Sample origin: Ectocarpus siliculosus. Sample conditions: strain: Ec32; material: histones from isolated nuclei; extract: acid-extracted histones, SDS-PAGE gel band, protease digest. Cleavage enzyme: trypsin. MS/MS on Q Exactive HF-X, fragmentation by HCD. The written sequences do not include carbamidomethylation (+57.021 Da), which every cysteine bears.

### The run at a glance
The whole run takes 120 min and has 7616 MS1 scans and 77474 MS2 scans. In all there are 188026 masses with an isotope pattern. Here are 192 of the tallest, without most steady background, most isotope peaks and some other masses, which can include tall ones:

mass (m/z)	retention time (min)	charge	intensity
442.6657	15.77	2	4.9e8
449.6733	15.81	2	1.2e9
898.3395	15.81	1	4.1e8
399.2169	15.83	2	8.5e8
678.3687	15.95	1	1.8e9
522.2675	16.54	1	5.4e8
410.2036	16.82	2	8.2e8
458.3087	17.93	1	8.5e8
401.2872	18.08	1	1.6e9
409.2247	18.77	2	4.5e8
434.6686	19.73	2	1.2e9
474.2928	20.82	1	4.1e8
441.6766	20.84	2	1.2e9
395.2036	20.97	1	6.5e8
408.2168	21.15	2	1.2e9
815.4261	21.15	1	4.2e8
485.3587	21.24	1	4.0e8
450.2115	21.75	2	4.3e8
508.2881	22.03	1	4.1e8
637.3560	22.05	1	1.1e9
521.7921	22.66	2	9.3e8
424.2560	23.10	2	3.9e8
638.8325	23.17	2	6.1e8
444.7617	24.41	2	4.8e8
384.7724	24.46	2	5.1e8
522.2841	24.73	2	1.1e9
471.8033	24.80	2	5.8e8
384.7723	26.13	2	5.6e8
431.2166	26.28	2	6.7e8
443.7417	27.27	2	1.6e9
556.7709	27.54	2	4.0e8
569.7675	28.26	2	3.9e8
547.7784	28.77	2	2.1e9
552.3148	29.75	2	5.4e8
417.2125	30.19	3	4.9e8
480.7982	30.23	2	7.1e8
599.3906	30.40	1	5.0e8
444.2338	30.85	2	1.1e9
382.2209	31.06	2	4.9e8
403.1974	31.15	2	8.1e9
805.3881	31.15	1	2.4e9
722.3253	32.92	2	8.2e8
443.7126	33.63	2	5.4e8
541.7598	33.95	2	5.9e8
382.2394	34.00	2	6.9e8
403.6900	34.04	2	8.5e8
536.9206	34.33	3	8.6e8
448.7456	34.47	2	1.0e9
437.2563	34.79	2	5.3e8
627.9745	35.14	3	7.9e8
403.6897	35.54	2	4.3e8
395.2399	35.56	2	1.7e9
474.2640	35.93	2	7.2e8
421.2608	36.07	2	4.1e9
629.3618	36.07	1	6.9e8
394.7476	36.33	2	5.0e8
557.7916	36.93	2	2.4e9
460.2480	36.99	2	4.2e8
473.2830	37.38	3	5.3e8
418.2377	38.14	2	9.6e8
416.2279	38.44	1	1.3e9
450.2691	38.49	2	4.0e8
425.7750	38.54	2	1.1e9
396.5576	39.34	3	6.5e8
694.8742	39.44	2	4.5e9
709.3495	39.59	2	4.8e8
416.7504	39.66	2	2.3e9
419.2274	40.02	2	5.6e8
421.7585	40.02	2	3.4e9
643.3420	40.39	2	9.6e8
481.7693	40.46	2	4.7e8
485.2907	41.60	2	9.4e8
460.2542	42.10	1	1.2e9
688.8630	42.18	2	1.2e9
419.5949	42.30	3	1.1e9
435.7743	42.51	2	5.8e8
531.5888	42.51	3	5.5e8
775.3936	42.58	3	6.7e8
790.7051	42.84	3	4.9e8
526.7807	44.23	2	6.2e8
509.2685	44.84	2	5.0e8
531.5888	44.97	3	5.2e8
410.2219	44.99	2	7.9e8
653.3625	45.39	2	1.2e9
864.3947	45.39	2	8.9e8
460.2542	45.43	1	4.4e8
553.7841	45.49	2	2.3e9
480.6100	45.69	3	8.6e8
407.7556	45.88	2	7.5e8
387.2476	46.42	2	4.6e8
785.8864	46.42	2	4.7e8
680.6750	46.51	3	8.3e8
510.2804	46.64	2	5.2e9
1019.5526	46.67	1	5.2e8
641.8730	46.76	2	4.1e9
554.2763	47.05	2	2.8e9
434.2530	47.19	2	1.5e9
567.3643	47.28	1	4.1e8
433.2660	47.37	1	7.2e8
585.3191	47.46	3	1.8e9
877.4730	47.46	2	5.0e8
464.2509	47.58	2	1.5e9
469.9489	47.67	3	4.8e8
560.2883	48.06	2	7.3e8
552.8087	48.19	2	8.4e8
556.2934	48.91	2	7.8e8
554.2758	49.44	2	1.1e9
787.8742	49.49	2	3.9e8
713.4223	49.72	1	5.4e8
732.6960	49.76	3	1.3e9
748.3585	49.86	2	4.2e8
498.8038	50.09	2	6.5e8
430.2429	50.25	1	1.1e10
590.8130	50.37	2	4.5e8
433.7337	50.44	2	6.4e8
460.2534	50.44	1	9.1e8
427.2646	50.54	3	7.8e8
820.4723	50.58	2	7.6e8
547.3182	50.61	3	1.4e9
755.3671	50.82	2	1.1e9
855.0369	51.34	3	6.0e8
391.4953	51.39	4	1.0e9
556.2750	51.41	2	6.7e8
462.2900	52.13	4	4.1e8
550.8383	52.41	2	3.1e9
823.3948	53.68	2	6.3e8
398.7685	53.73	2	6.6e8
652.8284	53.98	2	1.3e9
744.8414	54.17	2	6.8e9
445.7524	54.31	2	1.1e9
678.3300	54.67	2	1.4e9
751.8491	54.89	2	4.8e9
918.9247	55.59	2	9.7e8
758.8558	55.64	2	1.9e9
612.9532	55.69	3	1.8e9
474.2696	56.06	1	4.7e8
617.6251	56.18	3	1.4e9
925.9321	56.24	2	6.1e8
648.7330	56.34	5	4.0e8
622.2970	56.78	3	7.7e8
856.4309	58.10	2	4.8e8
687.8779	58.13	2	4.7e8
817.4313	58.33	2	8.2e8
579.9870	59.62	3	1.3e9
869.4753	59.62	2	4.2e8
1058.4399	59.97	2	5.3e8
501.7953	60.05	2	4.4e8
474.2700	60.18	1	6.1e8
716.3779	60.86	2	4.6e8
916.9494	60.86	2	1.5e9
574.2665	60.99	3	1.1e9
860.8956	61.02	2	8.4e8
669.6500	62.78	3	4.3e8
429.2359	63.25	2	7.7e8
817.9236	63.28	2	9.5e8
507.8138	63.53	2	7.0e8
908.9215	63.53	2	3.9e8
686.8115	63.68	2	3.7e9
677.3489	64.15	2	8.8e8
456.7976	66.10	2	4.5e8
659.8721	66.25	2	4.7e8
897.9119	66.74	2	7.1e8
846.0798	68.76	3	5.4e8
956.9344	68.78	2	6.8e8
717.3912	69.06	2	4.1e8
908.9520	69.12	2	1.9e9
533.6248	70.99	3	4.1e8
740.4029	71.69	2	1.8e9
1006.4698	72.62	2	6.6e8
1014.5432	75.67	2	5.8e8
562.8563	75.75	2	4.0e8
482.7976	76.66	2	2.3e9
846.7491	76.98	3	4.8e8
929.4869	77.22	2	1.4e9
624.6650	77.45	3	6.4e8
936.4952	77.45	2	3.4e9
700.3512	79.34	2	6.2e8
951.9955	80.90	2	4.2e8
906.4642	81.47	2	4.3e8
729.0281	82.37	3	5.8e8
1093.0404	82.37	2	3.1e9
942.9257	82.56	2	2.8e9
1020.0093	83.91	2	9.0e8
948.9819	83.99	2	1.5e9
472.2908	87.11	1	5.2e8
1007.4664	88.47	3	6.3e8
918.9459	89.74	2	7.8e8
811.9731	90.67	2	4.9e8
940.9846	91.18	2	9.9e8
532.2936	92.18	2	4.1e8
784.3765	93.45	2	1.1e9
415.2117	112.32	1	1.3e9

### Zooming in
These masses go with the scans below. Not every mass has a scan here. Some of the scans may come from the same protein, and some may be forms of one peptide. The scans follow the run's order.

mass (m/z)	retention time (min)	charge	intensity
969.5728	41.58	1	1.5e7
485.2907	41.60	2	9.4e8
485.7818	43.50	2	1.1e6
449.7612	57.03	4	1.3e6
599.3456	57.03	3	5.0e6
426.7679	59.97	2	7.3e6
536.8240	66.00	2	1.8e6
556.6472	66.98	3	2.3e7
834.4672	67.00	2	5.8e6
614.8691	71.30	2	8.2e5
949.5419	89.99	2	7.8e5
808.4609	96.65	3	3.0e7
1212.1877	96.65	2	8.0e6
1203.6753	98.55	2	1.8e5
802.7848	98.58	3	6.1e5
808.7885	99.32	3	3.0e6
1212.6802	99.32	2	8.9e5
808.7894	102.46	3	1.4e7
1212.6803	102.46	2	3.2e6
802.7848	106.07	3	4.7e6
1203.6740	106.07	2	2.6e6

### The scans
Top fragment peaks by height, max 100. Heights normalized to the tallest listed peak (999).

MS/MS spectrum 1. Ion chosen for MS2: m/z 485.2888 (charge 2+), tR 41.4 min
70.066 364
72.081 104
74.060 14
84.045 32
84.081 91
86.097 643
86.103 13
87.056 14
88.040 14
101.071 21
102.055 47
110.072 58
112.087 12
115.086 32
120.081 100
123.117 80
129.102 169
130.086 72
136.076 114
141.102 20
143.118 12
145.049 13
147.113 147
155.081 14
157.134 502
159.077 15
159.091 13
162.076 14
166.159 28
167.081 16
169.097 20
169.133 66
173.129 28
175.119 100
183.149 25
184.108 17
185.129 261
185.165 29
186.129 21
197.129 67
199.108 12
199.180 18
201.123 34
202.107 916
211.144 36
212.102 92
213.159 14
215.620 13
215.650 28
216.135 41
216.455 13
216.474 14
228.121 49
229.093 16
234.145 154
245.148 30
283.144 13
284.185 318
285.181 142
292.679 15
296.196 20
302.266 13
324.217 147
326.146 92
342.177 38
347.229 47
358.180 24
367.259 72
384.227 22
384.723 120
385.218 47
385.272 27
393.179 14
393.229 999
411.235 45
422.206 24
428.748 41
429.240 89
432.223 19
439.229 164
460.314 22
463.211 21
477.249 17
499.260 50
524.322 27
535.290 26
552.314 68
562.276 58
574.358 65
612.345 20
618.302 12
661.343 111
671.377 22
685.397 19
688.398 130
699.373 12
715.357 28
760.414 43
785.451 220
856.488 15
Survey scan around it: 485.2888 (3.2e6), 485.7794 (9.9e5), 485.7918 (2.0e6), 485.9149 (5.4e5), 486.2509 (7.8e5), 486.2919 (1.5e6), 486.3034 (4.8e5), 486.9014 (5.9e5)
Peak annotations:
| m/z | ion |
|---|---|
| 147.113 | y(1) +K |
| 234.145 | y(2) +S |
| 347.229 | y(3) +I |
| 460.314 | y(4) +L |
| 574.358 | y(5) +N |
| 688.398 | y(6) +N |
| 785.451 | y(7) +P |
| 393.229 | y(7)++ |
| 856.488 | y(8) +A |
| 428.748 | y(8)++ |
| 185.129 | b(2) +LA |
| 129.102 | y(1)-H2O |
| 130.086 | y(1)-NH3 |
| 216.135 | y(2)-H2O |
| 671.377 | y(6)-NH3 |
| 384.227 | y(7)-H2O++ |
| 157.134 | a(2) |
| 141.102 | int(AP-CO) |
| 169.097 | int(AP) |
| 173.129 | int(IS-CO) |
| 184.108 | int(PN-CO) |
| 201.123 | int(IS) |
| 212.102 | int(PN) |
| 229.093 | int(NN) |
| 326.146 | int(PNN) |
| 342.177 | int(NNL) |
| 439.229 | int(PNNL) |
| 552.314 | int(PNNLI) |
| 70.066 | immonium P |
| 84.081 | immonium K-NH3 |
| 86.097 | immonium L/I |
| 87.056 | immonium N |
Best candidate: LAPNNLISK - very high, 99%
Protein: Cytochrome f (petA, D1J7B1)

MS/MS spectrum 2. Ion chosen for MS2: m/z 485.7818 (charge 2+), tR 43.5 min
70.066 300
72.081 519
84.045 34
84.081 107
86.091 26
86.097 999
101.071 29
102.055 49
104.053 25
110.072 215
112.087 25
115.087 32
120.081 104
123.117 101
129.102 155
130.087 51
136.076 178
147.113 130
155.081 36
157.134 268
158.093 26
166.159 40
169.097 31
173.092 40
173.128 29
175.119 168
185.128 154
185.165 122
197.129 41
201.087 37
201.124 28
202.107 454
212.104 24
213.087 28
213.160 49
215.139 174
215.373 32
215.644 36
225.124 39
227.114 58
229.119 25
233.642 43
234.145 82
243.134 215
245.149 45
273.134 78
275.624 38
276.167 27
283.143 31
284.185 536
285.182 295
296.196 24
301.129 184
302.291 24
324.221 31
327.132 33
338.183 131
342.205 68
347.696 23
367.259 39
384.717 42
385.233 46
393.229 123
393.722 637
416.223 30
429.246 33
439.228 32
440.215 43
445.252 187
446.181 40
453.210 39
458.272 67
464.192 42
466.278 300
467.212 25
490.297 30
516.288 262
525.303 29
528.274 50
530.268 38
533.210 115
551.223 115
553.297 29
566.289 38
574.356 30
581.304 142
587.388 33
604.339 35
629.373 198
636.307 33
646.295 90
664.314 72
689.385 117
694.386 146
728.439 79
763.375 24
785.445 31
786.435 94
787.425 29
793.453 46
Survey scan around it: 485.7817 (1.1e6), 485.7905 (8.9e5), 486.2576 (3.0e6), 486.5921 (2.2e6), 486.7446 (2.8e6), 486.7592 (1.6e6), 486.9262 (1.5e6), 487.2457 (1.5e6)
Against scan 1, this peptide measures about 0.99 Da heavier. The peaks in common include scan 1's b(2), y(1), y(2) and y(5). Shifted by that mass, divided by the ion's charge: that scan's y(6) to 689.385, y(7) to 786.435, y(7)++ to 393.722.
Peak annotations:
| m/z | ion |
|---|---|
| 147.113 | y(1) +K |
| 234.145 | y(2) +S |
| 574.356 | y(5) +NLI |
| 689.385 | y(6) +N(deam) |
| 786.435 | y(7) +P |
| 393.722 | y(7)++ |
| 185.128 | b(2) +LA |
| 129.102 | y(1)-H2O |
| 130.087 | y(1)-NH3 |
| 384.717 | y(7)-H2O++ |
| 157.134 | a(2) |
| 327.132 | int(PN(deam)N) |
| 440.215 | int(PN(deam)NL) |
| 553.297 | int(PN(deam)NLI) |
| 70.066 | immonium P |
| 84.081 | immonium K-NH3 |
| 86.097 | immonium L/I |
Best candidate: LAPN(deam)NLISK - high, 90%; else LAPNN(deam)LISK - very low, 5%
These differ only in where the modification sits.
Protein: Cytochrome f (petA, D1J7B1)

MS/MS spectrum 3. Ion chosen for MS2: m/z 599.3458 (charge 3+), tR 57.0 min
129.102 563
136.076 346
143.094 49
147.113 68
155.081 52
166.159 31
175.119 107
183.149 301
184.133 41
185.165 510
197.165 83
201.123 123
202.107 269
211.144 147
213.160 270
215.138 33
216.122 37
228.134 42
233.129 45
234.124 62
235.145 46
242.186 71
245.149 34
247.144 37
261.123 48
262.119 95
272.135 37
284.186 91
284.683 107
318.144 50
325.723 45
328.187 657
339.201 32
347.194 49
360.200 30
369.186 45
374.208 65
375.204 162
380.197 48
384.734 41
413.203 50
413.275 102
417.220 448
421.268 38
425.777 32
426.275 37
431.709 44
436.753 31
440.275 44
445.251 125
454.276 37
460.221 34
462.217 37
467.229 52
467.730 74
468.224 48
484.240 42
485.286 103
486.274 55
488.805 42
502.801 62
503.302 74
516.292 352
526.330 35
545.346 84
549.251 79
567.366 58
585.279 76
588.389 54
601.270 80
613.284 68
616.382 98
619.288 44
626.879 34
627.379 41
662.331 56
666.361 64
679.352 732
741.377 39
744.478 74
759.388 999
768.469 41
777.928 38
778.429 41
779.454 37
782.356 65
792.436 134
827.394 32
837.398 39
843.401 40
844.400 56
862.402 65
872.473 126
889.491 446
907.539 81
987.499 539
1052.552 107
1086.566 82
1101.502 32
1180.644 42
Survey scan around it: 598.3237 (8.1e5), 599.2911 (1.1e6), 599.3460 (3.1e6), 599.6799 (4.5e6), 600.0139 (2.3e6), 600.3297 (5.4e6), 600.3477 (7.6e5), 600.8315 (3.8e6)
Peak annotations:
| m/z | ion |
|---|---|
| 175.119 | y(1) +R |
| 360.200 | y(3) +AN |
| 417.220 | y(4) +G |
| 516.292 | y(5) +V |
| 679.352 | y(6) +Y |
| 792.436 | y(7) +I |
| 889.491 | y(8) +P |
| 445.251 | y(8)++ |
| 1052.552 | y(9) +Y |
| 1180.644 | y(10) +K |
| 777.928 | y(13)++ +NFL |
| 242.186 | b(2) +KI |
| 503.302 | b(4) +NF |
| 616.382 | b(5) +L |
| 744.478 | b(6) +K |
| 907.539 | b(7) +Y |
| 454.276 | b(7)++ |
| 502.801 | b(8)++ +P |
| 272.135 | y(2)-NH3 |
| 662.331 | y(6)-NH3 |
| 872.473 | y(8)-NH3 |
| 339.201 | b(3)-NH3 |
| 485.286 | b(4)-H2O |
| 486.274 | b(4)-NH3 |
| 588.389 | a(5) |
| 228.134 | int(VGA) |
| 374.208 | int(YPI) |
| 375.204 | int(INF) |
| 136.076 | immonium Y |
| 778.429 | y(13)++ M+1 |
Best candidate: KINFLKYPIYVGANR - very high, 99%
Protein: Cytochrome f (petA, D1J7B1)

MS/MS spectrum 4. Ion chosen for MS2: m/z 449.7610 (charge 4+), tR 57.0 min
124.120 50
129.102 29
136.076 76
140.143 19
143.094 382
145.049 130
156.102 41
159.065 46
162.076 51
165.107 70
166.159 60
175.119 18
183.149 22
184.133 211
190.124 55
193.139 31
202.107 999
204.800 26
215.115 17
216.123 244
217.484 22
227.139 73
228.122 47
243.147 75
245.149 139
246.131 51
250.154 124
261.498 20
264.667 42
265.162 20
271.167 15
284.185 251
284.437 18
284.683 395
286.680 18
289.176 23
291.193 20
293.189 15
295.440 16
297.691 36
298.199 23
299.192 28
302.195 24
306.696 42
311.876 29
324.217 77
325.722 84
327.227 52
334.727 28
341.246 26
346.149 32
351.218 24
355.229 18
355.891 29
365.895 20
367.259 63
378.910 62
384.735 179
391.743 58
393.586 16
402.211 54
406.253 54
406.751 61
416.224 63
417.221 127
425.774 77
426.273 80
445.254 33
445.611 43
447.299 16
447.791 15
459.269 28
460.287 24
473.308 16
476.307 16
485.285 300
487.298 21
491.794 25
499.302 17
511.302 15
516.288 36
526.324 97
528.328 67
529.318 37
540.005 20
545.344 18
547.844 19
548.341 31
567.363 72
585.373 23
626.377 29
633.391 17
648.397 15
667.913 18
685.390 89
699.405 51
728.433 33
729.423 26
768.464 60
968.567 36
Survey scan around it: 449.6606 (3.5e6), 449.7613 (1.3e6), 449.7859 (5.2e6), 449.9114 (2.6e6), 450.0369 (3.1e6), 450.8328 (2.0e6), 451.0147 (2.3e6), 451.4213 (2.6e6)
Same neutral mass as scan 3, at another charge and at about the same time. The peaks in common include that scan's y(1), y(4), y(5) and y(8)++.
Peak annotations:
| m/z | ion |
|---|---|
| 175.119 | y(1) +R |
| 417.221 | y(4) +GAN |
| 516.288 | y(5) +V |
| 445.254 | y(8)++ +PIY |
| 485.285 | b(4)-H2O |
| 243.147 | b(4)-H2O++ |
| 136.076 | immonium Y |
Best candidate: KINFLKYPIYVGANR - high, 90%
Protein: Cytochrome f (petA, D1J7B1)

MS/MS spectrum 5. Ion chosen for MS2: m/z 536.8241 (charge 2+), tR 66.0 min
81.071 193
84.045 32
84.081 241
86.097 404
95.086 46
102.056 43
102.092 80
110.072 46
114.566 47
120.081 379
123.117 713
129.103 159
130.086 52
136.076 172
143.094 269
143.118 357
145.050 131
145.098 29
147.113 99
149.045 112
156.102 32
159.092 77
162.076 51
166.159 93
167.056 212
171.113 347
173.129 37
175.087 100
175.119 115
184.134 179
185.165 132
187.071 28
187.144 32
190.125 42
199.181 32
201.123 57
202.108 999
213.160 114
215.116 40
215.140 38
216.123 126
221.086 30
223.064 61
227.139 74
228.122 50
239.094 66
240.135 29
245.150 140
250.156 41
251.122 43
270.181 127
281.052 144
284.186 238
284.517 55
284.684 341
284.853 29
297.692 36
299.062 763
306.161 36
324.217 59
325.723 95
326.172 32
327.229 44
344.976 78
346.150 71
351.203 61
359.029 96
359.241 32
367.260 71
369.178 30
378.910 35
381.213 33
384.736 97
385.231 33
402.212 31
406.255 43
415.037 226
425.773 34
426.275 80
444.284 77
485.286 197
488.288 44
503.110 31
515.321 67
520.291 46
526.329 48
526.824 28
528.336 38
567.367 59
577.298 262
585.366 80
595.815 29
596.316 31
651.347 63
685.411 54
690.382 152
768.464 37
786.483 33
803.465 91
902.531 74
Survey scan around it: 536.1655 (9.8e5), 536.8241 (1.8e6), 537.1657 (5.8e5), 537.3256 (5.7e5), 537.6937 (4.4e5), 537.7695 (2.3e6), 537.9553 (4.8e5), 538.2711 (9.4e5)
Peak annotations:
| m/z | ion |
|---|---|
| 147.113 | y(1) +K |
| 351.203 | y(3) +GF |
| 577.298 | y(5) +PE |
| 690.382 | y(6) +L |
| 803.465 | y(7) +I |
| 902.531 | y(8) +V |
| 171.113 | b(2) +AV |
| 270.181 | b(3) +V |
| 129.103 | y(1)-H2O |
| 130.086 | y(1)-NH3 |
| 143.118 | a(2) |
| 84.045 | immonium E-H2O |
| 84.081 | immonium K-NH3 |
| 86.097 | immonium L/I |
| 102.056 | immonium E |
| 120.081 | immonium F |
Best candidate: AVVILPEGFK - high, 85%; else other - very low, 15%
Protein: Cytochrome f (petA, D1J7B1)

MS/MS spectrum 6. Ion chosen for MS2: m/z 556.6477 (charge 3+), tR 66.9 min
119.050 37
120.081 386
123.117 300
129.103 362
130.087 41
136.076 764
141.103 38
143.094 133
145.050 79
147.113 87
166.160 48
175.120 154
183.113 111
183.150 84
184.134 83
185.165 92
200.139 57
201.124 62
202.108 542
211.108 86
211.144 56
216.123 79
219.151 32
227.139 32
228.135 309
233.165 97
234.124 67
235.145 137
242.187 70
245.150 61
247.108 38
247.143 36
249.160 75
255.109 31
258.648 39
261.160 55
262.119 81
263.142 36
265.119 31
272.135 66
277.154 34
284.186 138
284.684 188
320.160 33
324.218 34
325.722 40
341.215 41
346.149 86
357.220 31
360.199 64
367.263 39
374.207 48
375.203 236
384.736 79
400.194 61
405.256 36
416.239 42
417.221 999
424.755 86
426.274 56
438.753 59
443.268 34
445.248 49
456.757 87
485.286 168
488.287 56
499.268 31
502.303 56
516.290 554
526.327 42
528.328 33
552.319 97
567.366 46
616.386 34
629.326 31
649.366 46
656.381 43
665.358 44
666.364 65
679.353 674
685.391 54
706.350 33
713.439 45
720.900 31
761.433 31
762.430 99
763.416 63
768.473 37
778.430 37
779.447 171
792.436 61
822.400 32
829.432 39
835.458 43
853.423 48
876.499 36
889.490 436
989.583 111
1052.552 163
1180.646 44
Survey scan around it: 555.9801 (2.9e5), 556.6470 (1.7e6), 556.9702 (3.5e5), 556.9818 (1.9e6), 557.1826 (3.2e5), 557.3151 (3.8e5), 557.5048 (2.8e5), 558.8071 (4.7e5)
Relative to scan 4, this peptide measures about 128.09 Da lighter. Shared peaks include that scan's y(1), y(4), y(5) and y(8)++.
Peak annotations:
| m/z | ion |
|---|---|
| 175.120 | y(1) +R |
| 360.199 | y(3) +AN |
| 417.221 | y(4) +G |
| 516.290 | y(5) +V |
| 258.648 | y(5)++ |
| 679.353 | y(6) +Y |
| 792.436 | y(7) +I |
| 889.490 | y(8) +P |
| 445.248 | y(8)++ |
| 1052.552 | y(9) +Y |
| 1180.646 | y(10) +K |
| 720.900 | y(12)++ +FL |
| 228.135 | b(2) +IN |
| 375.203 | b(3) +F |
| 488.287 | b(4) +L |
| 616.386 | b(5) +K |
| 779.447 | b(6) +Y |
| 876.499 | b(7) +P |
| 438.753 | b(7)++ |
| 989.583 | b(8) +I |
| 272.135 | y(2)-NH3 |
| 400.194 | y(4)-NH3 |
| 499.268 | y(5)-NH3 |
| 211.108 | b(2)-NH3 |
| 761.433 | b(6)-H2O |
| 200.139 | a(2) |
| 183.150 | int(PI-CO) |
| 211.144 | int(PI) |
| 233.165 | int(FL-CO) |
| 234.124 | int(NF-CO) |
| 235.145 | int(YV-CO) |
| 242.187 | int(LK) |
| 249.160 | int(IY-CO) |
| 261.160 | int(FL) |
| 262.119 | int(NF) |
| 263.142 | int(YV) |
| 277.154 | int(IY) |
| 320.160 | int(YVG) |
| 374.207 | int(YPI) |
| 502.303 | int(LKYP) |
| 552.319 | int(FLKY) |
| 120.081 | immonium F |
| 136.076 | immonium Y |
Best candidate: INFLKYPIYVGANR - very high, 99%
Protein: Cytochrome f (petA, D1J7B1)

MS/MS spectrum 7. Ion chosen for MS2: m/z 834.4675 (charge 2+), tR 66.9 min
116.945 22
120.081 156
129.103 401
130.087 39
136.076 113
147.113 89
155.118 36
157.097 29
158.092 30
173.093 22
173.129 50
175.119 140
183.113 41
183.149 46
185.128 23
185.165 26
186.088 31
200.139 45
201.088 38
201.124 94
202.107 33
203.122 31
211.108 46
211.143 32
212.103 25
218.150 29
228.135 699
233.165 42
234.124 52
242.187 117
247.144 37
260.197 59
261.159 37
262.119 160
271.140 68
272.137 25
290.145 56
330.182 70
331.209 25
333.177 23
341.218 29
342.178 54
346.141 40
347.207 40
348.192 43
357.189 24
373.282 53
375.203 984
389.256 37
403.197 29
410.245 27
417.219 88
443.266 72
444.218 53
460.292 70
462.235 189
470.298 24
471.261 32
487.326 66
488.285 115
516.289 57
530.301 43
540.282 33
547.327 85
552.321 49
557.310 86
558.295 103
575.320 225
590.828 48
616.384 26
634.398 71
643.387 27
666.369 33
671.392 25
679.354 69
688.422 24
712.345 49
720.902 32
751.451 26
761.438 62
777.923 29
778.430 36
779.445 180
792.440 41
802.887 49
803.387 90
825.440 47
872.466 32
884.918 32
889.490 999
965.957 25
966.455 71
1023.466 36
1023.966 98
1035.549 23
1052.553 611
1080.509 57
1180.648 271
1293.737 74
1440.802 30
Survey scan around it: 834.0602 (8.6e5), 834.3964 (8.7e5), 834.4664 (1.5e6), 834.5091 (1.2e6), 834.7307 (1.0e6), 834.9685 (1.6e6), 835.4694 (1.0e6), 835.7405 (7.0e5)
Same neutral mass as scan 6, in a different charge state and at about the same time. The peaks in common include scan 6's y(4), y(5), y(6), y(7), y(8), y(9), y(10) and y(12)++.
Peak annotations:
| m/z | ion |
|---|---|
| 175.119 | y(1) +R |
| 417.219 | y(4) +GAN |
| 516.289 | y(5) +V |
| 679.354 | y(6) +Y |
| 792.440 | y(7) +I |
| 889.490 | y(8) +P |
| 1052.553 | y(9) +Y |
| 1180.648 | y(10) +K |
| 590.828 | y(10)++ |
| 1293.737 | y(11) +L |
| 1440.802 | y(12) +F |
| 720.902 | y(12)++ |
| 777.923 | y(13)++ +N |
| 228.135 | b(2) +IN |
| 375.203 | b(3) +F |
| 488.285 | b(4) +L |
| 616.384 | b(5) +K |
| 779.445 | b(6) +Y |
| 158.092 | y(1)-NH3 |
| 272.137 | y(2)-NH3 |
| 872.466 | y(8)-NH3 |
| 211.108 | b(2)-NH3 |
| 357.189 | b(3)-H2O |
| 471.261 | b(4)-NH3 |
| 761.438 | b(6)-H2O |
| 200.139 | a(2) |
| 347.207 | a(3) |
| 460.292 | a(4) |
| 751.451 | a(6) |
| 129.103 | int(VG-CO) |
| 157.097 | int(VG) |
| 183.149 | int(PI-CO) |
| 186.088 | int(AN) |
| 211.143 | int(PI) |
| 233.165 | int(FL-CO) |
| 234.124 | int(NF-CO) |
| 242.187 | int(LK) |
| 261.159 | int(FL) |
| 262.119 | int(NF) |
| 342.178 | int(VGAN) |
| 389.256 | int(FLK) |
| 530.301 | int(PIYVG) |
| 552.321 | int(FLKY) |
| 120.081 | immonium F |
| 136.076 | immonium Y |
| 778.430 | y(13)++ M+1 |
Best candidate: INFLKYPIYVGANR - very high, 99%
Protein: Cytochrome f (petA, D1J7B1)

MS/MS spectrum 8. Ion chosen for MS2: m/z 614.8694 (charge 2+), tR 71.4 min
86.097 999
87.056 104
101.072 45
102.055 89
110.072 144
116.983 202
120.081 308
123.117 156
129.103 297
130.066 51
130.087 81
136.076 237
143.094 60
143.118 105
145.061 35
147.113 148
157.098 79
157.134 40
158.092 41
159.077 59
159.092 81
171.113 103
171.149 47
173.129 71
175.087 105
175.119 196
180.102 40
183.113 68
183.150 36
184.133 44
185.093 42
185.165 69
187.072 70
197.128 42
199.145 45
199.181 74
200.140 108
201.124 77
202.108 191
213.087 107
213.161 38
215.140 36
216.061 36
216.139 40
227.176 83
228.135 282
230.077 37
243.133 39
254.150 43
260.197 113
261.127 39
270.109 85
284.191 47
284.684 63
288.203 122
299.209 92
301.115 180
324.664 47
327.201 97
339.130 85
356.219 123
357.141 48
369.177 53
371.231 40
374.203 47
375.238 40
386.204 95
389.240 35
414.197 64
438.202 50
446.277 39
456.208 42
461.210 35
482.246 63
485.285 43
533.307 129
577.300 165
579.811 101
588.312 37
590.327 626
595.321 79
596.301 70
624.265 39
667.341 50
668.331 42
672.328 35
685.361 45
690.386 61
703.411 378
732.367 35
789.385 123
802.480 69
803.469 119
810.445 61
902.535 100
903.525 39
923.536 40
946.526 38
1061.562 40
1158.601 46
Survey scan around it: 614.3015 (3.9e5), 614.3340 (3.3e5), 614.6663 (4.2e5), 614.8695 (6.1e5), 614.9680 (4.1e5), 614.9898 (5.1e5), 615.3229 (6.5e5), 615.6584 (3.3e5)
Against scan 5, this peptide measures about 156.09 Da heavier. Shared peaks include scan 5's y(1), y(5), y(6), y(7) and y(8). Shifted by that mass: that scan's b(2) to 327.201 (b(4) here).
Peak annotations:
| m/z | ion |
|---|---|
| 147.113 | y(1) +K |
| 577.300 | y(5) |
| 690.386 | y(6) +L |
| 803.469 | y(7) +I |
| 902.535 | y(8) +V |
| 157.098 | b(2) +VG |
| 228.135 | b(3) +A |
| 327.201 | b(4) +V |
| 130.087 | y(1)-NH3 |
| 129.103 | a(2) |
| 200.140 | a(3) |
| 299.209 | a(4) |
| 86.097 | immonium L/I |
| 102.055 | immonium E |
| 120.081 | immonium F |
Best candidate: VGAVVILPEGFK - high, 90%
Protein: Cytochrome f (petA, D1J7B1)

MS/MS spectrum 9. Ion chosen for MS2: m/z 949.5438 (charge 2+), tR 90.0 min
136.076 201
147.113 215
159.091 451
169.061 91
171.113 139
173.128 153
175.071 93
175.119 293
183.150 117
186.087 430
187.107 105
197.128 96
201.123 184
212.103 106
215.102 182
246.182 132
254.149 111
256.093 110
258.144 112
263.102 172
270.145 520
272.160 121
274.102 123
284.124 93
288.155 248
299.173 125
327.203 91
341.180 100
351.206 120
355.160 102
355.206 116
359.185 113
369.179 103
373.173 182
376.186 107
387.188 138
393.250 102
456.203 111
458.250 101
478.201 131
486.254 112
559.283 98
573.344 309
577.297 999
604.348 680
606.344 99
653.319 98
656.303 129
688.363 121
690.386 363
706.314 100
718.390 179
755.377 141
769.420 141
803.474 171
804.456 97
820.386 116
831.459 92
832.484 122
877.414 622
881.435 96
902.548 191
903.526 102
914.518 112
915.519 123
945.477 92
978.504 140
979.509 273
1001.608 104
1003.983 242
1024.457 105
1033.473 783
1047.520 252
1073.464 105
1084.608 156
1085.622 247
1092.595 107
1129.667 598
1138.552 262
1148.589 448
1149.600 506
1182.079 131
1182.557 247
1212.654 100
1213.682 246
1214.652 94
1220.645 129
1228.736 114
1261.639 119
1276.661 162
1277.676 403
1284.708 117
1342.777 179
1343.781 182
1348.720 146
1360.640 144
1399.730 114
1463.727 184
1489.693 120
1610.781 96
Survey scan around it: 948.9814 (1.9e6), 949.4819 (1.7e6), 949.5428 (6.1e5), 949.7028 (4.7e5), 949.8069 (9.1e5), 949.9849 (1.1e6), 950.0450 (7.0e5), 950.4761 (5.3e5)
Compared with scan 8, this peptide measures about 669.35 Da heavier. Shared peaks include scan 8's y(1), y(5), y(6), y(7) and y(8).
Peak annotations:
| m/z | ion |
|---|---|
| 147.113 | y(1) +K |
| 351.206 | y(3) +GF |
| 577.297 | y(5) +PE |
| 690.386 | y(6) +L |
| 803.474 | y(7) +I |
| 902.548 | y(8) +V |
| 1001.608 | y(9) +V |
| 1129.667 | y(11) +GA |
| 1228.736 | y(12) +V |
| 1342.777 | y(13) +N |
| 186.087 | b(2) +GQ |
| 299.173 | b(3) +L |
| 769.420 | b(8) |
| 559.283 | y(5)-H2O |
| 169.061 | b(2)-NH3 |
| 369.179 | b(4)-NH3 |
| 653.319 | b(7)-NH3 |
| 979.509 | b(11)-NH3 |
| 258.144 | int(LSG) |
| 284.124 | int(PEG) |
| 327.203 | int(LNV) |
| 1343.781 | y(13) M+1 |
Best candidate: GQLSGLNVGAVVILPEGFK - very high, 99%
Protein: Cytochrome f (petA, D1J7B1)

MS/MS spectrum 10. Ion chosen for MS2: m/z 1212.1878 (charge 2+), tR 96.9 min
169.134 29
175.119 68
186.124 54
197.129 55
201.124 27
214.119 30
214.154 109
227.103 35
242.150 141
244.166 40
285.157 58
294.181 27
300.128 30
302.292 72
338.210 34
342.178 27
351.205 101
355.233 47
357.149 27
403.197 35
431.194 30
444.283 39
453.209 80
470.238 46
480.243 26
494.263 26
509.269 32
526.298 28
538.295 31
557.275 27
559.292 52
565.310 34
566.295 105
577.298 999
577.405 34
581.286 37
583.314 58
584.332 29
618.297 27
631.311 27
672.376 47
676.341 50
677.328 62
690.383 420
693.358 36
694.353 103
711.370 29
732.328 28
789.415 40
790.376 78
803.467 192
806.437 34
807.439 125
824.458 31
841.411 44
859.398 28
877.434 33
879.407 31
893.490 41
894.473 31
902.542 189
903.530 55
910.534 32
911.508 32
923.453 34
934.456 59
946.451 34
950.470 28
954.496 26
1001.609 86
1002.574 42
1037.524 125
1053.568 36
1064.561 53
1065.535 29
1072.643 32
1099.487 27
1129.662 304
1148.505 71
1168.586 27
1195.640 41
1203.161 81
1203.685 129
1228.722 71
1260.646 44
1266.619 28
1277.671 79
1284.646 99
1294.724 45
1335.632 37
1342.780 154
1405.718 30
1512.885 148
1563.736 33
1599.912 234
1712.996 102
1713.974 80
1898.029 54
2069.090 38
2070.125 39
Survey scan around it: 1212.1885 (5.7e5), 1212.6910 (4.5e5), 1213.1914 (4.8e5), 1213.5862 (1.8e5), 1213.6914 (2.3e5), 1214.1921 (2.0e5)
Relative to scan 9, the neutral mass is about 525.29 Da heavier. The peaks in common include scan 9's y(5), y(6), y(7), y(8), y(9), y(11), y(12) and y(13). Moved by the same mass: that scan's b(2) to 711.370 (b(7) here), b(3) to 824.458 (b(8) here), b(8) to 1294.724 (b(13) here).
Peak annotations:
| m/z | ion |
|---|---|
| 294.181 | y(2) +FK |
| 351.205 | y(3) +G |
| 480.243 | y(4) +E |
| 577.298 | y(5) +P |
| 690.383 | y(6) +L |
| 803.467 | y(7) +I |
| 902.542 | y(8) +V |
| 1001.609 | y(9) +V |
| 1072.643 | y(10) +A |
| 1129.662 | y(11) +G |
| 1228.722 | y(12) +V |
| 1342.780 | y(13) +N |
| 1512.885 | y(15) +GL |
| 1599.912 | y(16) +S |
| 1712.996 | y(17) +L |
| 242.150 | b(2) +QI |
| 355.233 | b(3) +L |
| 526.298 | b(5) +GN |
| 583.314 | b(6) +G |
| 711.370 | b(7) +Q |
| 824.458 | b(8) +L |
| 911.508 | b(9) +S |
| 1195.640 | b(12) +GLN |
| 1294.724 | b(13) +V |
| 559.292 | y(5)-H2O |
| 672.376 | y(6)-H2O |
| 338.210 | b(3)-NH3 |
| 509.269 | b(5)-NH3 |
| 565.310 | b(6)-H2O |
| 566.295 | b(6)-NH3 |
| 693.358 | b(7)-H2O |
| 694.353 | b(7)-NH3 |
| 806.437 | b(8)-H2O |
| 807.439 | b(8)-NH3 |
| 893.490 | b(9)-H2O |
| 894.473 | b(9)-NH3 |
| 1064.561 | b(11)-NH3 |
| 1277.671 | b(13)-NH3 |
| 1405.718 | b(15)-NH3 |
| 214.154 | a(2) |
| 1203.161 | precursor-H2O++ |
| 1203.685 | precursor-NH3++ |
| 186.124 | int(NV-CO) |
| 201.124 | int(LS) |
| 214.119 | int(NV) |
| 227.103 | int(PE) |
| 285.157 | int(LGN) |
| 300.128 | int(NGQ) |
| 342.178 | int(LGNG) |
| 357.149 | int(GNGQ) |
| 431.194 | int(PEGF) |
Best candidate: QILGNGQLSGLNVGAVVILPEGFK - very high, 99%
Protein: Cytochrome f (petA, D1J7B1)

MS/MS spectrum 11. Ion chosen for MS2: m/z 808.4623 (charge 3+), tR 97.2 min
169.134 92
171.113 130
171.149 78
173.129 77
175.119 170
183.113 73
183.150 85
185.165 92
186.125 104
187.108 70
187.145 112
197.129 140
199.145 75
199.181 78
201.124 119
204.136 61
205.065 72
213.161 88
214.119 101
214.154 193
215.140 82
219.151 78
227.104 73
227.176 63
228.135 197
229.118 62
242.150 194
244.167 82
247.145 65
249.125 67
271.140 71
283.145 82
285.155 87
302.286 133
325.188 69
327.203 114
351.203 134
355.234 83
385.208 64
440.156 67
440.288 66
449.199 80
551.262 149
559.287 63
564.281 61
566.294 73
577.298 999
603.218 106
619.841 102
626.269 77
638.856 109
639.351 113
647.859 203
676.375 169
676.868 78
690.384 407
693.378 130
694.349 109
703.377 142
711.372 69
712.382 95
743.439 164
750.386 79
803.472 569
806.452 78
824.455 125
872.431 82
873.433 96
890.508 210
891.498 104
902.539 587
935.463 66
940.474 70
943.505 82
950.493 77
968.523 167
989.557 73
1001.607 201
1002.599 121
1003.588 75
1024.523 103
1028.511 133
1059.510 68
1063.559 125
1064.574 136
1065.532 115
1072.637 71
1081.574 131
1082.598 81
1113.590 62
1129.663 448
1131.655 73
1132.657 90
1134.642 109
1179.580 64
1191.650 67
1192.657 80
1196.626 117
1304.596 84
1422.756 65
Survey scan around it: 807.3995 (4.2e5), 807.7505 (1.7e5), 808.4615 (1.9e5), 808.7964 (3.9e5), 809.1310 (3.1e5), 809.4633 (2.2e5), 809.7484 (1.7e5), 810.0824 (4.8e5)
Same neutral mass as scan 10, at another charge and at about the same time. The peaks in common include that scan's y(3), y(5), y(6), y(7), y(8), y(9), y(10) and y(11).
Peak annotations:
| m/z | ion |
|---|---|
| 351.203 | y(3) +GFK |
| 577.298 | y(5) +PE |
| 690.384 | y(6) +L |
| 803.472 | y(7) +I |
| 902.539 | y(8) +V |
| 1001.607 | y(9) +V |
| 1072.637 | y(10) +A |
| 1129.663 | y(11) +G |
| 242.150 | b(2) +QI |
| 355.234 | b(3) +L |
| 711.372 | b(7) |
| 824.455 | b(8) +L |
| 968.523 | b(10) +SG |
| 1422.756 | b(15) |
| 559.287 | y(5)-H2O |
| 1082.598 | y(22)-H2O++ |
| 566.294 | b(6)-NH3 |
| 693.378 | b(7)-H2O |
| 694.349 | b(7)-NH3 |
| 806.452 | b(8)-H2O |
| 950.493 | b(10)-H2O |
| 1064.574 | b(11)-NH3 |
| 214.154 | a(2) |
| 171.113 | int(LG) |
| 171.149 | int(VV-CO) |
| 173.129 | int(LS-CO) |
| 183.113 | int(LS-H2O) |
| 185.165 | int(VI-CO) |
| 186.125 | int(NV-CO) |
| 199.145 | int(VV) |
| 199.181 | int(IL-CO) |
| 201.124 | int(LS) |
| 213.161 | int(VI) |
| 214.119 | int(NV) |
| 227.104 | int(PE) |
| 227.176 | int(IL) |
| 228.135 | int(LN) |
| 271.140 | int(NVG) |
| 285.155 | int(LGN) |
| 327.203 | int(LNV) |
Best candidate: QILGNGQLSGLNVGAVVILPEGFK - very high, 98%
Protein: Cytochrome f (petA, D1J7B1)

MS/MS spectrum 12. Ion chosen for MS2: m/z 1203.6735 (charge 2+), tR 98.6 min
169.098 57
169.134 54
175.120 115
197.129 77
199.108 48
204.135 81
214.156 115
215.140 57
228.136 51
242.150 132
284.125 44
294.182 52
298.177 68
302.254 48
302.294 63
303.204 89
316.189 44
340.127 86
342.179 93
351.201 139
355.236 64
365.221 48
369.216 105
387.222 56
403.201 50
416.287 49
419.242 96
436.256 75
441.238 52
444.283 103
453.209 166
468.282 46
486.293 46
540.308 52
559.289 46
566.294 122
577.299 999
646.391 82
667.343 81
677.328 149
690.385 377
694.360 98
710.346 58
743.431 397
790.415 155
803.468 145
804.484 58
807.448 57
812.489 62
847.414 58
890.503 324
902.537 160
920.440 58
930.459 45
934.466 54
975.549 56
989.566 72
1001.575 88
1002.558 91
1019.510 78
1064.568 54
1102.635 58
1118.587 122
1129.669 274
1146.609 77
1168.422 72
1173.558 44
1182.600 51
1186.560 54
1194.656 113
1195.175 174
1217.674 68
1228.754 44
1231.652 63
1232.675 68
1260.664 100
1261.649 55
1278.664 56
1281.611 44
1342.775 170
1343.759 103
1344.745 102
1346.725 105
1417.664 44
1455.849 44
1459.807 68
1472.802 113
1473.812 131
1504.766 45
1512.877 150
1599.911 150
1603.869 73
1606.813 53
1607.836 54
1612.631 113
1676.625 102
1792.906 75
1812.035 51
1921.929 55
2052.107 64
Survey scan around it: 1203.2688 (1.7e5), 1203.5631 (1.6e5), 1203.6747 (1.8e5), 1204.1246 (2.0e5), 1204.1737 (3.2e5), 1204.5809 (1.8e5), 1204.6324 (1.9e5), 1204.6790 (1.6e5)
Against scan 10, the neutral mass is about 17.03 Da lighter. The peaks in common include scan 10's y(5), y(6), y(7), y(8), y(11), y(13), y(15) and y(16). Shifted by that mass: scan 10's b(6) to 566.294, b(8) to 807.448.
Peak annotations:
| m/z | ion |
|---|---|
| 294.182 | y(2) +FK |
| 351.201 | y(3) +G |
| 577.299 | y(5) +PE |
| 690.385 | y(6) +L |
| 803.468 | y(7) +I |
| 902.537 | y(8) +V |
| 1129.669 | y(11) +GAV |
| 1228.754 | y(12) +V |
| 1342.775 | y(13) +N |
| 1455.849 | y(14) +L |
| 1512.877 | y(15) +G |
| 1599.911 | y(16) +S |
| 566.294 | b(6) |
| 694.360 | b(7) +Q |
| 807.448 | b(8) +L |
| 1064.568 | b(11) +SGL |
| 1603.869 | b(17) |
| 559.289 | y(5)-H2O |
| 2052.107 | y(21)-NH3 |
| 677.328 | b(7)-NH3 |
| 790.415 | b(8)-NH3 |
| 934.466 | b(10)-NH3 |
| 1260.664 | b(13)-NH3 |
| 1812.035 | b(19)-H2O |
| 197.129 | a(2) |
| 1194.656 | precursor-H2O++ |
| 1195.175 | precursor-NH3++ |
| 214.156 | int(QL-CO) |
| 228.136 | int(LN) |
| 242.150 | int(QL) |
| 284.125 | int(PEG) |
| 342.179 | int(LGNG) |
Best candidate: (pyro)-QILGNGQLSGLNVGAVVILPEGFK - very high, 99%
Protein: Cytochrome f (petA, D1J7B1)

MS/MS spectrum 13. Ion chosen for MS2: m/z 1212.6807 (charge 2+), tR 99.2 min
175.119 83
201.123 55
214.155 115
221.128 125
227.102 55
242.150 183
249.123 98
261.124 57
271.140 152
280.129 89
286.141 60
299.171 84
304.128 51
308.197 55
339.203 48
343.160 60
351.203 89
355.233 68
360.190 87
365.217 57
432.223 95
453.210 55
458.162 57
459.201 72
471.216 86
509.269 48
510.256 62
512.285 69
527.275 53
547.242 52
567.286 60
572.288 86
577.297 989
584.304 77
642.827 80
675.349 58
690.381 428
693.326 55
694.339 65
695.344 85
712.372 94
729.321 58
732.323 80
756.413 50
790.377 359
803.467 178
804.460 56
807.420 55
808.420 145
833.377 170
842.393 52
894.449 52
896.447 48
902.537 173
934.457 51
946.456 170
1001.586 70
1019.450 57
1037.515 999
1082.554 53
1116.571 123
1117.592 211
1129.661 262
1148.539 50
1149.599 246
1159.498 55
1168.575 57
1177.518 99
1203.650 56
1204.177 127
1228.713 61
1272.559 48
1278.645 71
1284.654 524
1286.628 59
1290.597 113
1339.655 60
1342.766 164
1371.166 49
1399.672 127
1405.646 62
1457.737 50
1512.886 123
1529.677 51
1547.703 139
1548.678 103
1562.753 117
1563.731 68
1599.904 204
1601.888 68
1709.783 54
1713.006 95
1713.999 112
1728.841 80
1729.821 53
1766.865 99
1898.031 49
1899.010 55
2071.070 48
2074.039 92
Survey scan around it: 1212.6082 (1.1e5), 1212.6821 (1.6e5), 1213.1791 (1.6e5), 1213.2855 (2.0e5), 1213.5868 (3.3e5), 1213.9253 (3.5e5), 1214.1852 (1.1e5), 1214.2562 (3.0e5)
Against scan 11, the neutral mass is about 0.98 Da heavier. Recurring here: that scan's b(3), y(3), y(5), y(6), y(7), y(8), y(9) and y(11).
Peak annotations:
| m/z | ion |
|---|---|
| 351.203 | y(3) +GFK |
| 577.297 | y(5) +PE |
| 690.381 | y(6) +L |
| 803.467 | y(7) +I |
| 902.537 | y(8) +V |
| 1001.586 | y(9) +V |
| 1129.661 | y(11) +GA |
| 1228.713 | y(12) +V |
| 1342.766 | y(13) +N |
| 1512.886 | y(15) +GL |
| 1599.904 | y(16) +S |
| 1713.006 | y(17) +L |
| 242.150 | b(2) +QI |
| 355.233 | b(3) +L |
| 527.275 | b(5) +GN(deam) |
| 584.304 | b(6) +G |
| 712.372 | b(7) +Q |
| 509.269 | b(5)-H2O |
| 510.256 | b(5)-NH3 |
| 567.286 | b(6)-NH3 |
| 694.339 | b(7)-H2O |
| 695.344 | b(7)-NH3 |
| 807.420 | b(8)-H2O |
| 808.420 | b(8)-NH3 |
| 1278.645 | b(13)-NH3 |
| 214.155 | a(2) |
| 1203.650 | precursor-H2O++ |
| 1204.177 | precursor-NH3++ |
| 271.140 | int(NVG) |
| 286.141 | int(LGN(deam)) |
| 299.171 | int(GQL) |
| 343.160 | int(LGN(deam)G) |
| 1713.999 | y(17) M+1 |
Best candidate: QILGN(deam)GQLSGLNVGAVVILPEGFK - high, 95%
Protein: Cytochrome f (petA, D1J7B1)

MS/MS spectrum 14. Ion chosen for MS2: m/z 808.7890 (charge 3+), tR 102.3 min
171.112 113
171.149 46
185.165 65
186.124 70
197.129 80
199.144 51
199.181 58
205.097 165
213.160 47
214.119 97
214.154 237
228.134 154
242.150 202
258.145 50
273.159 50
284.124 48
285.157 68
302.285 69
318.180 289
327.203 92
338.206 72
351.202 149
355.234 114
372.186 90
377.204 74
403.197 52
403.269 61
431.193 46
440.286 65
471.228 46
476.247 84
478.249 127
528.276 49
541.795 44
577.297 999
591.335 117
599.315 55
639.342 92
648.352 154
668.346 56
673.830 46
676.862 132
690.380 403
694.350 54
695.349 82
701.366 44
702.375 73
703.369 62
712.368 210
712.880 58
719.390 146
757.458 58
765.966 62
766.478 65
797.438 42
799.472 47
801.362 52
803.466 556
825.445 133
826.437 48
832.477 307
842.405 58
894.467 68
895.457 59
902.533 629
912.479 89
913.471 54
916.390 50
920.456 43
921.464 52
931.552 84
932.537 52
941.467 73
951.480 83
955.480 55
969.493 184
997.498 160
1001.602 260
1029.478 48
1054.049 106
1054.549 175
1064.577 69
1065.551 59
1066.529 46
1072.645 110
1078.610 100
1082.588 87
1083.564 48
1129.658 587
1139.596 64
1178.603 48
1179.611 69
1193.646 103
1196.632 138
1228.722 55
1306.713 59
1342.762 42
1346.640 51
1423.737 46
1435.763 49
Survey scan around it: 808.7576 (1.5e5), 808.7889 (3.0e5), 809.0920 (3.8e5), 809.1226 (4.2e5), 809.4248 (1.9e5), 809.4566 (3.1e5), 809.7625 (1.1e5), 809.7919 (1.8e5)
The same neutral mass as scan 13, at another charge, but 3 min later. The peaks in common include that scan's y(5), y(6), y(7), y(8), y(9), y(11), y(12) and y(13).
Peak annotations:
| m/z | ion |
|---|---|
| 351.202 | y(3) +GFK |
| 577.297 | y(5) +PE |
| 690.380 | y(6) +L |
| 803.466 | y(7) +I |
| 902.533 | y(8) +V |
| 1001.602 | y(9) +V |
| 1072.645 | y(10) +A |
| 1129.658 | y(11) +G |
| 1228.722 | y(12) +V |
| 1342.762 | y(13) +N |
| 242.150 | b(2) +QI |
| 355.234 | b(3) +L |
| 712.368 | b(7) |
| 825.445 | b(8) +L |
| 912.479 | b(9) +S |
| 969.493 | b(10) +G |
| 1082.588 | b(11) +L |
| 1196.632 | b(12) +N |
| 1423.737 | b(15) +VGA |
| 338.206 | b(3)-NH3 |
| 694.350 | b(7)-H2O |
| 894.467 | b(9)-H2O |
| 895.457 | b(9)-NH3 |
| 951.480 | b(10)-H2O |
| 1064.577 | b(11)-H2O |
| 1065.551 | b(11)-NH3 |
| 1178.603 | b(12)-H2O |
| 1179.611 | b(12)-NH3 |
| 214.154 | a(2) |
| 171.112 | int(LG) |
| 171.149 | int(VV-CO) |
| 185.165 | int(VI-CO) |
| 186.124 | int(NV-CO) |
| 199.144 | int(VV) |
| 205.097 | int(GF) |
| 213.160 | int(VI) |
| 214.119 | int(NV) |
| 228.134 | int(LN) |
| 258.145 | int(LSG) |
| 284.124 | int(PEG) |
| 285.157 | int(GLN) |
| 327.203 | int(LNV) |
| 372.186 | int(SGLN) |
| 431.193 | int(PEGF) |
Best candidate: QILGN(deam)GQLSGLNVGAVVILPEGFK - high, 85%; else QILGNGQ(deam)LSGLNVGAVVILPEGFK - very low, 10%
These differ only in where the modification sits.
Protein: Cytochrome f (petA, D1J7B1)

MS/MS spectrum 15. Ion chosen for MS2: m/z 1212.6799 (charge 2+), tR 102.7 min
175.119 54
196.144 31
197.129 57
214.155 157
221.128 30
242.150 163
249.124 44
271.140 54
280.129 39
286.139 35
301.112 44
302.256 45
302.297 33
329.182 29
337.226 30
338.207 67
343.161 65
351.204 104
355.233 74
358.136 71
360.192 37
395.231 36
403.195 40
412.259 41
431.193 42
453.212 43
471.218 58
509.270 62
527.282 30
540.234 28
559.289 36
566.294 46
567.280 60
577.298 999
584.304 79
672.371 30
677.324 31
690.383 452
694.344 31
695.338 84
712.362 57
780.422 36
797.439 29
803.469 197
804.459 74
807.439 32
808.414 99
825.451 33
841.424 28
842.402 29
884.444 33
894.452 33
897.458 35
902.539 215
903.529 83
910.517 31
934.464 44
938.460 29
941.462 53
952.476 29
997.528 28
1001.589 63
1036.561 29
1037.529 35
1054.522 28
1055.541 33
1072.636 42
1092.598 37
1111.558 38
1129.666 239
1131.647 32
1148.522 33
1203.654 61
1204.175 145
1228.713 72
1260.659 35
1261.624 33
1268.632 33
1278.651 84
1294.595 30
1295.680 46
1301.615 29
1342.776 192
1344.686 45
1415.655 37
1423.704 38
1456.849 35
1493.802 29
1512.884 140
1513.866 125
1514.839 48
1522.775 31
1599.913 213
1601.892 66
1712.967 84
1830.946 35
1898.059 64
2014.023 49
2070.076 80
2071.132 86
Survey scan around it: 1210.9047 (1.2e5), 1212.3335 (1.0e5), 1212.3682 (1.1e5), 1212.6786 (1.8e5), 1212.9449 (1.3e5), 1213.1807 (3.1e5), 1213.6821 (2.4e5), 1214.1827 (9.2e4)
The same neutral mass as scan 14, in a different charge state and at about the same time. The peaks in common include scan 14's y(6), y(7), y(8), y(9), y(10), y(11), y(12) and y(13).
Peak annotations:
| m/z | ion |
|---|---|
| 351.204 | y(3) +GFK |
| 577.298 | y(5) +PE |
| 690.383 | y(6) +L |
| 803.469 | y(7) +I |
| 902.539 | y(8) +V |
| 1001.589 | y(9) +V |
| 1072.636 | y(10) +A |
| 1129.666 | y(11) +G |
| 1228.713 | y(12) +V |
| 1342.776 | y(13) +N |
| 1512.884 | y(15) +GL |
| 1599.913 | y(16) +S |
| 1712.967 | y(17) +L |
| 1898.059 | y(19) +GQ |
| 242.150 | b(2) +QI |
| 355.233 | b(3) +L |
| 412.259 | b(4) +G |
| 527.282 | b(5) +N(deam) |
| 584.304 | b(6) +G |
| 712.362 | b(7) +Q |
| 825.451 | b(8) +L |
| 1295.680 | b(13) |
| 559.289 | y(5)-H2O |
| 672.371 | y(6)-H2O |
| 337.226 | b(3)-H2O |
| 338.207 | b(3)-NH3 |
| 395.231 | b(4)-NH3 |
| 509.270 | b(5)-H2O |
| 566.294 | b(6)-H2O |
| 567.280 | b(6)-NH3 |
| 694.344 | b(7)-H2O |
| 695.338 | b(7)-NH3 |
| 807.439 | b(8)-H2O |
| 808.414 | b(8)-NH3 |
| 894.452 | b(9)-H2O |
| 952.476 | b(10)-NH3 |
| 1278.651 | b(13)-NH3 |
| 214.155 | a(2) |
| 1203.654 | precursor-H2O++ |
| 1204.175 | precursor-NH3++ |
| 271.140 | int(NVG) |
| 286.139 | int(LGN(deam)) |
| 301.112 | int(N(deam)GQ) |
| 329.182 | int(QLS) |
| 343.161 | int(LGN(deam)G) |
| 358.136 | int(GN(deam)GQ) |
| 431.193 | int(PEGF) |
Best candidate: QILGN(deam)GQLSGLNVGAVVILPEGFK - very high, 98%
Protein: Cytochrome f (petA, D1J7B1)

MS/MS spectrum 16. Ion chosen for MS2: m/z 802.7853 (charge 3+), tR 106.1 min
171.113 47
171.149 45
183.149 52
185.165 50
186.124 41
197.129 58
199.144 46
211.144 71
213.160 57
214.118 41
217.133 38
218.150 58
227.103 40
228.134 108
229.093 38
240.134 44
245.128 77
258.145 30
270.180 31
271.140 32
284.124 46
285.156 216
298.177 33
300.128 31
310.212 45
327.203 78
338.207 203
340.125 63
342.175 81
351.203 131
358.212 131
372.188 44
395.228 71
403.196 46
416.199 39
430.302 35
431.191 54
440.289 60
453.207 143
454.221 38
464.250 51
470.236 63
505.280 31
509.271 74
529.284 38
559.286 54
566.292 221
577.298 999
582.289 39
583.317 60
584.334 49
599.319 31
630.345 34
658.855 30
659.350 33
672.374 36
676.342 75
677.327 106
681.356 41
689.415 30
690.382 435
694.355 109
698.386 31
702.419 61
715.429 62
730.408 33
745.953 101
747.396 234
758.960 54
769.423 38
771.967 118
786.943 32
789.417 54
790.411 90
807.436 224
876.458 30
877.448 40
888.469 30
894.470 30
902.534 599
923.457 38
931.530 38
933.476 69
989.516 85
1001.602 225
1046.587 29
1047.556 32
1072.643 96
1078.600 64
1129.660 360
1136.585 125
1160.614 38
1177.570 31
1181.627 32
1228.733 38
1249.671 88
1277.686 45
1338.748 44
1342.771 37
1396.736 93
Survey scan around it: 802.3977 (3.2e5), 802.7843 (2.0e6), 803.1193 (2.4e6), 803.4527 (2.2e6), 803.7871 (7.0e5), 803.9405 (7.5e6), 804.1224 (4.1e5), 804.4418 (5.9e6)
Same neutral mass as scan 12, at another charge, but 7 min later. Shared peaks include that scan's b(8), y(3), y(5), y(6), y(8), y(11), y(12) and y(13).
Peak annotations:
| m/z | ion |
|---|---|
| 351.203 | y(3) +GFK |
| 577.298 | y(5) +PE |
| 690.382 | y(6) +L |
| 902.534 | y(8) +VI |
| 1001.602 | y(9) +V |
| 1072.643 | y(10) +A |
| 1129.660 | y(11) +G |
| 1228.733 | y(12) +V |
| 1342.771 | y(13) +N |
| 338.207 | b(3) +(pyro)-QIL |
| 395.228 | b(4) +G |
| 509.271 | b(5) +N |
| 566.292 | b(6) +G |
| 694.355 | b(7) +Q |
| 807.436 | b(8) +L |
| 894.470 | b(9) +S |
| 1277.686 | b(13) |
| 559.286 | y(5)-H2O |
| 672.374 | y(6)-H2O |
| 676.342 | b(7)-H2O |
| 677.327 | b(7)-NH3 |
| 790.411 | b(8)-NH3 |
| 876.458 | b(9)-H2O |
| 877.448 | b(9)-NH3 |
| 933.476 | b(10)-H2O |
| 1047.556 | b(11)-NH3 |
| 1160.614 | b(12)-H2O |
| 197.129 | a(2) |
| 310.212 | a(3) |
| 171.113 | int(LG) |
| 171.149 | int(VV-CO) |
| 183.149 | int(LP-CO) |
| 185.165 | int(VI-CO) |
| 186.124 | int(NV-CO) |
| 199.144 | int(VV) |
| 211.144 | int(LP) |
| 213.160 | int(VI) |
| 214.118 | int(NV) |
| 227.103 | int(PE) |
| 228.134 | int(LN) |
| 229.093 | int(GNG) |
| 240.134 | int(LSG-H2O) |
| 258.145 | int(LSG) |
| 270.180 | int(AVV) |
| 271.140 | int(NVG) |
| 284.124 | int(PEG) |
| 285.156 | int(LGN) |
| 300.128 | int(NGQ) |
| 327.203 | int(LNV) |
| 342.175 | int(LGNG) |
| 372.188 | int(SGLN) |
| 431.191 | int(PEGF) |
Best candidate: (pyro)-QILGNGQLSGLNVGAVVILPEGFK - very high, 99%
Protein: Cytochrome f (petA, D1J7B1)

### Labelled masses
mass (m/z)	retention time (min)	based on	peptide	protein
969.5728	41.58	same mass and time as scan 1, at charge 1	LAPNNLISK	petA
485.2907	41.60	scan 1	LAPNNLISK	petA
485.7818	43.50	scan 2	LAPN(deam)NLISK (site uncertain)	petA
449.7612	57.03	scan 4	KINFLKYPIYVGANR	petA
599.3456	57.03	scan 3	KINFLKYPIYVGANR	petA
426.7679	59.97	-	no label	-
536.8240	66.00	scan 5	AVVILPEGFK	petA
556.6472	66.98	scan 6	INFLKYPIYVGANR	petA
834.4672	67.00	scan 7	INFLKYPIYVGANR	petA
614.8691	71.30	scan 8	VGAVVILPEGFK	petA
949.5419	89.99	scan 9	GQLSGLNVGAVVILPEGFK	petA
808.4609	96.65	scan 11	QILGNGQLSGLNVGAVVILPEGFK	petA
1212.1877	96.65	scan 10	QILGNGQLSGLNVGAVVILPEGFK	petA
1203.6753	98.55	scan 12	(pyro)-QILGNGQLSGLNVGAVVILPEGFK	petA
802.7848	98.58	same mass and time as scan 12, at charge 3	(pyro)-QILGNGQLSGLNVGAVVILPEGFK	petA
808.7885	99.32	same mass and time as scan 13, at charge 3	QILGN(deam)GQLSGLNVGAVVILPEGFK	petA
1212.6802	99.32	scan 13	QILGN(deam)GQLSGLNVGAVVILPEGFK	petA
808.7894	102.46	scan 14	QILGN(deam)GQLSGLNVGAVVILPEGFK (site uncertain)	petA
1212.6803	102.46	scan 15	QILGN(deam)GQLSGLNVGAVVILPEGFK	petA
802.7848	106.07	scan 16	(pyro)-QILGNGQLSGLNVGAVVILPEGFK	petA
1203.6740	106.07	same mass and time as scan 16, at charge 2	(pyro)-QILGNGQLSGLNVGAVVILPEGFK	petA

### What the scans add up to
- Scans 1, 2, 3, 4, 5, 6, 7, 8, 9, 10, 11, 12, 13, 14, 15 and 16: 7 peptides of Cytochrome f (petA, D1J7B1). These scans cover residues 90-122 and 171-185 of its 315 residues.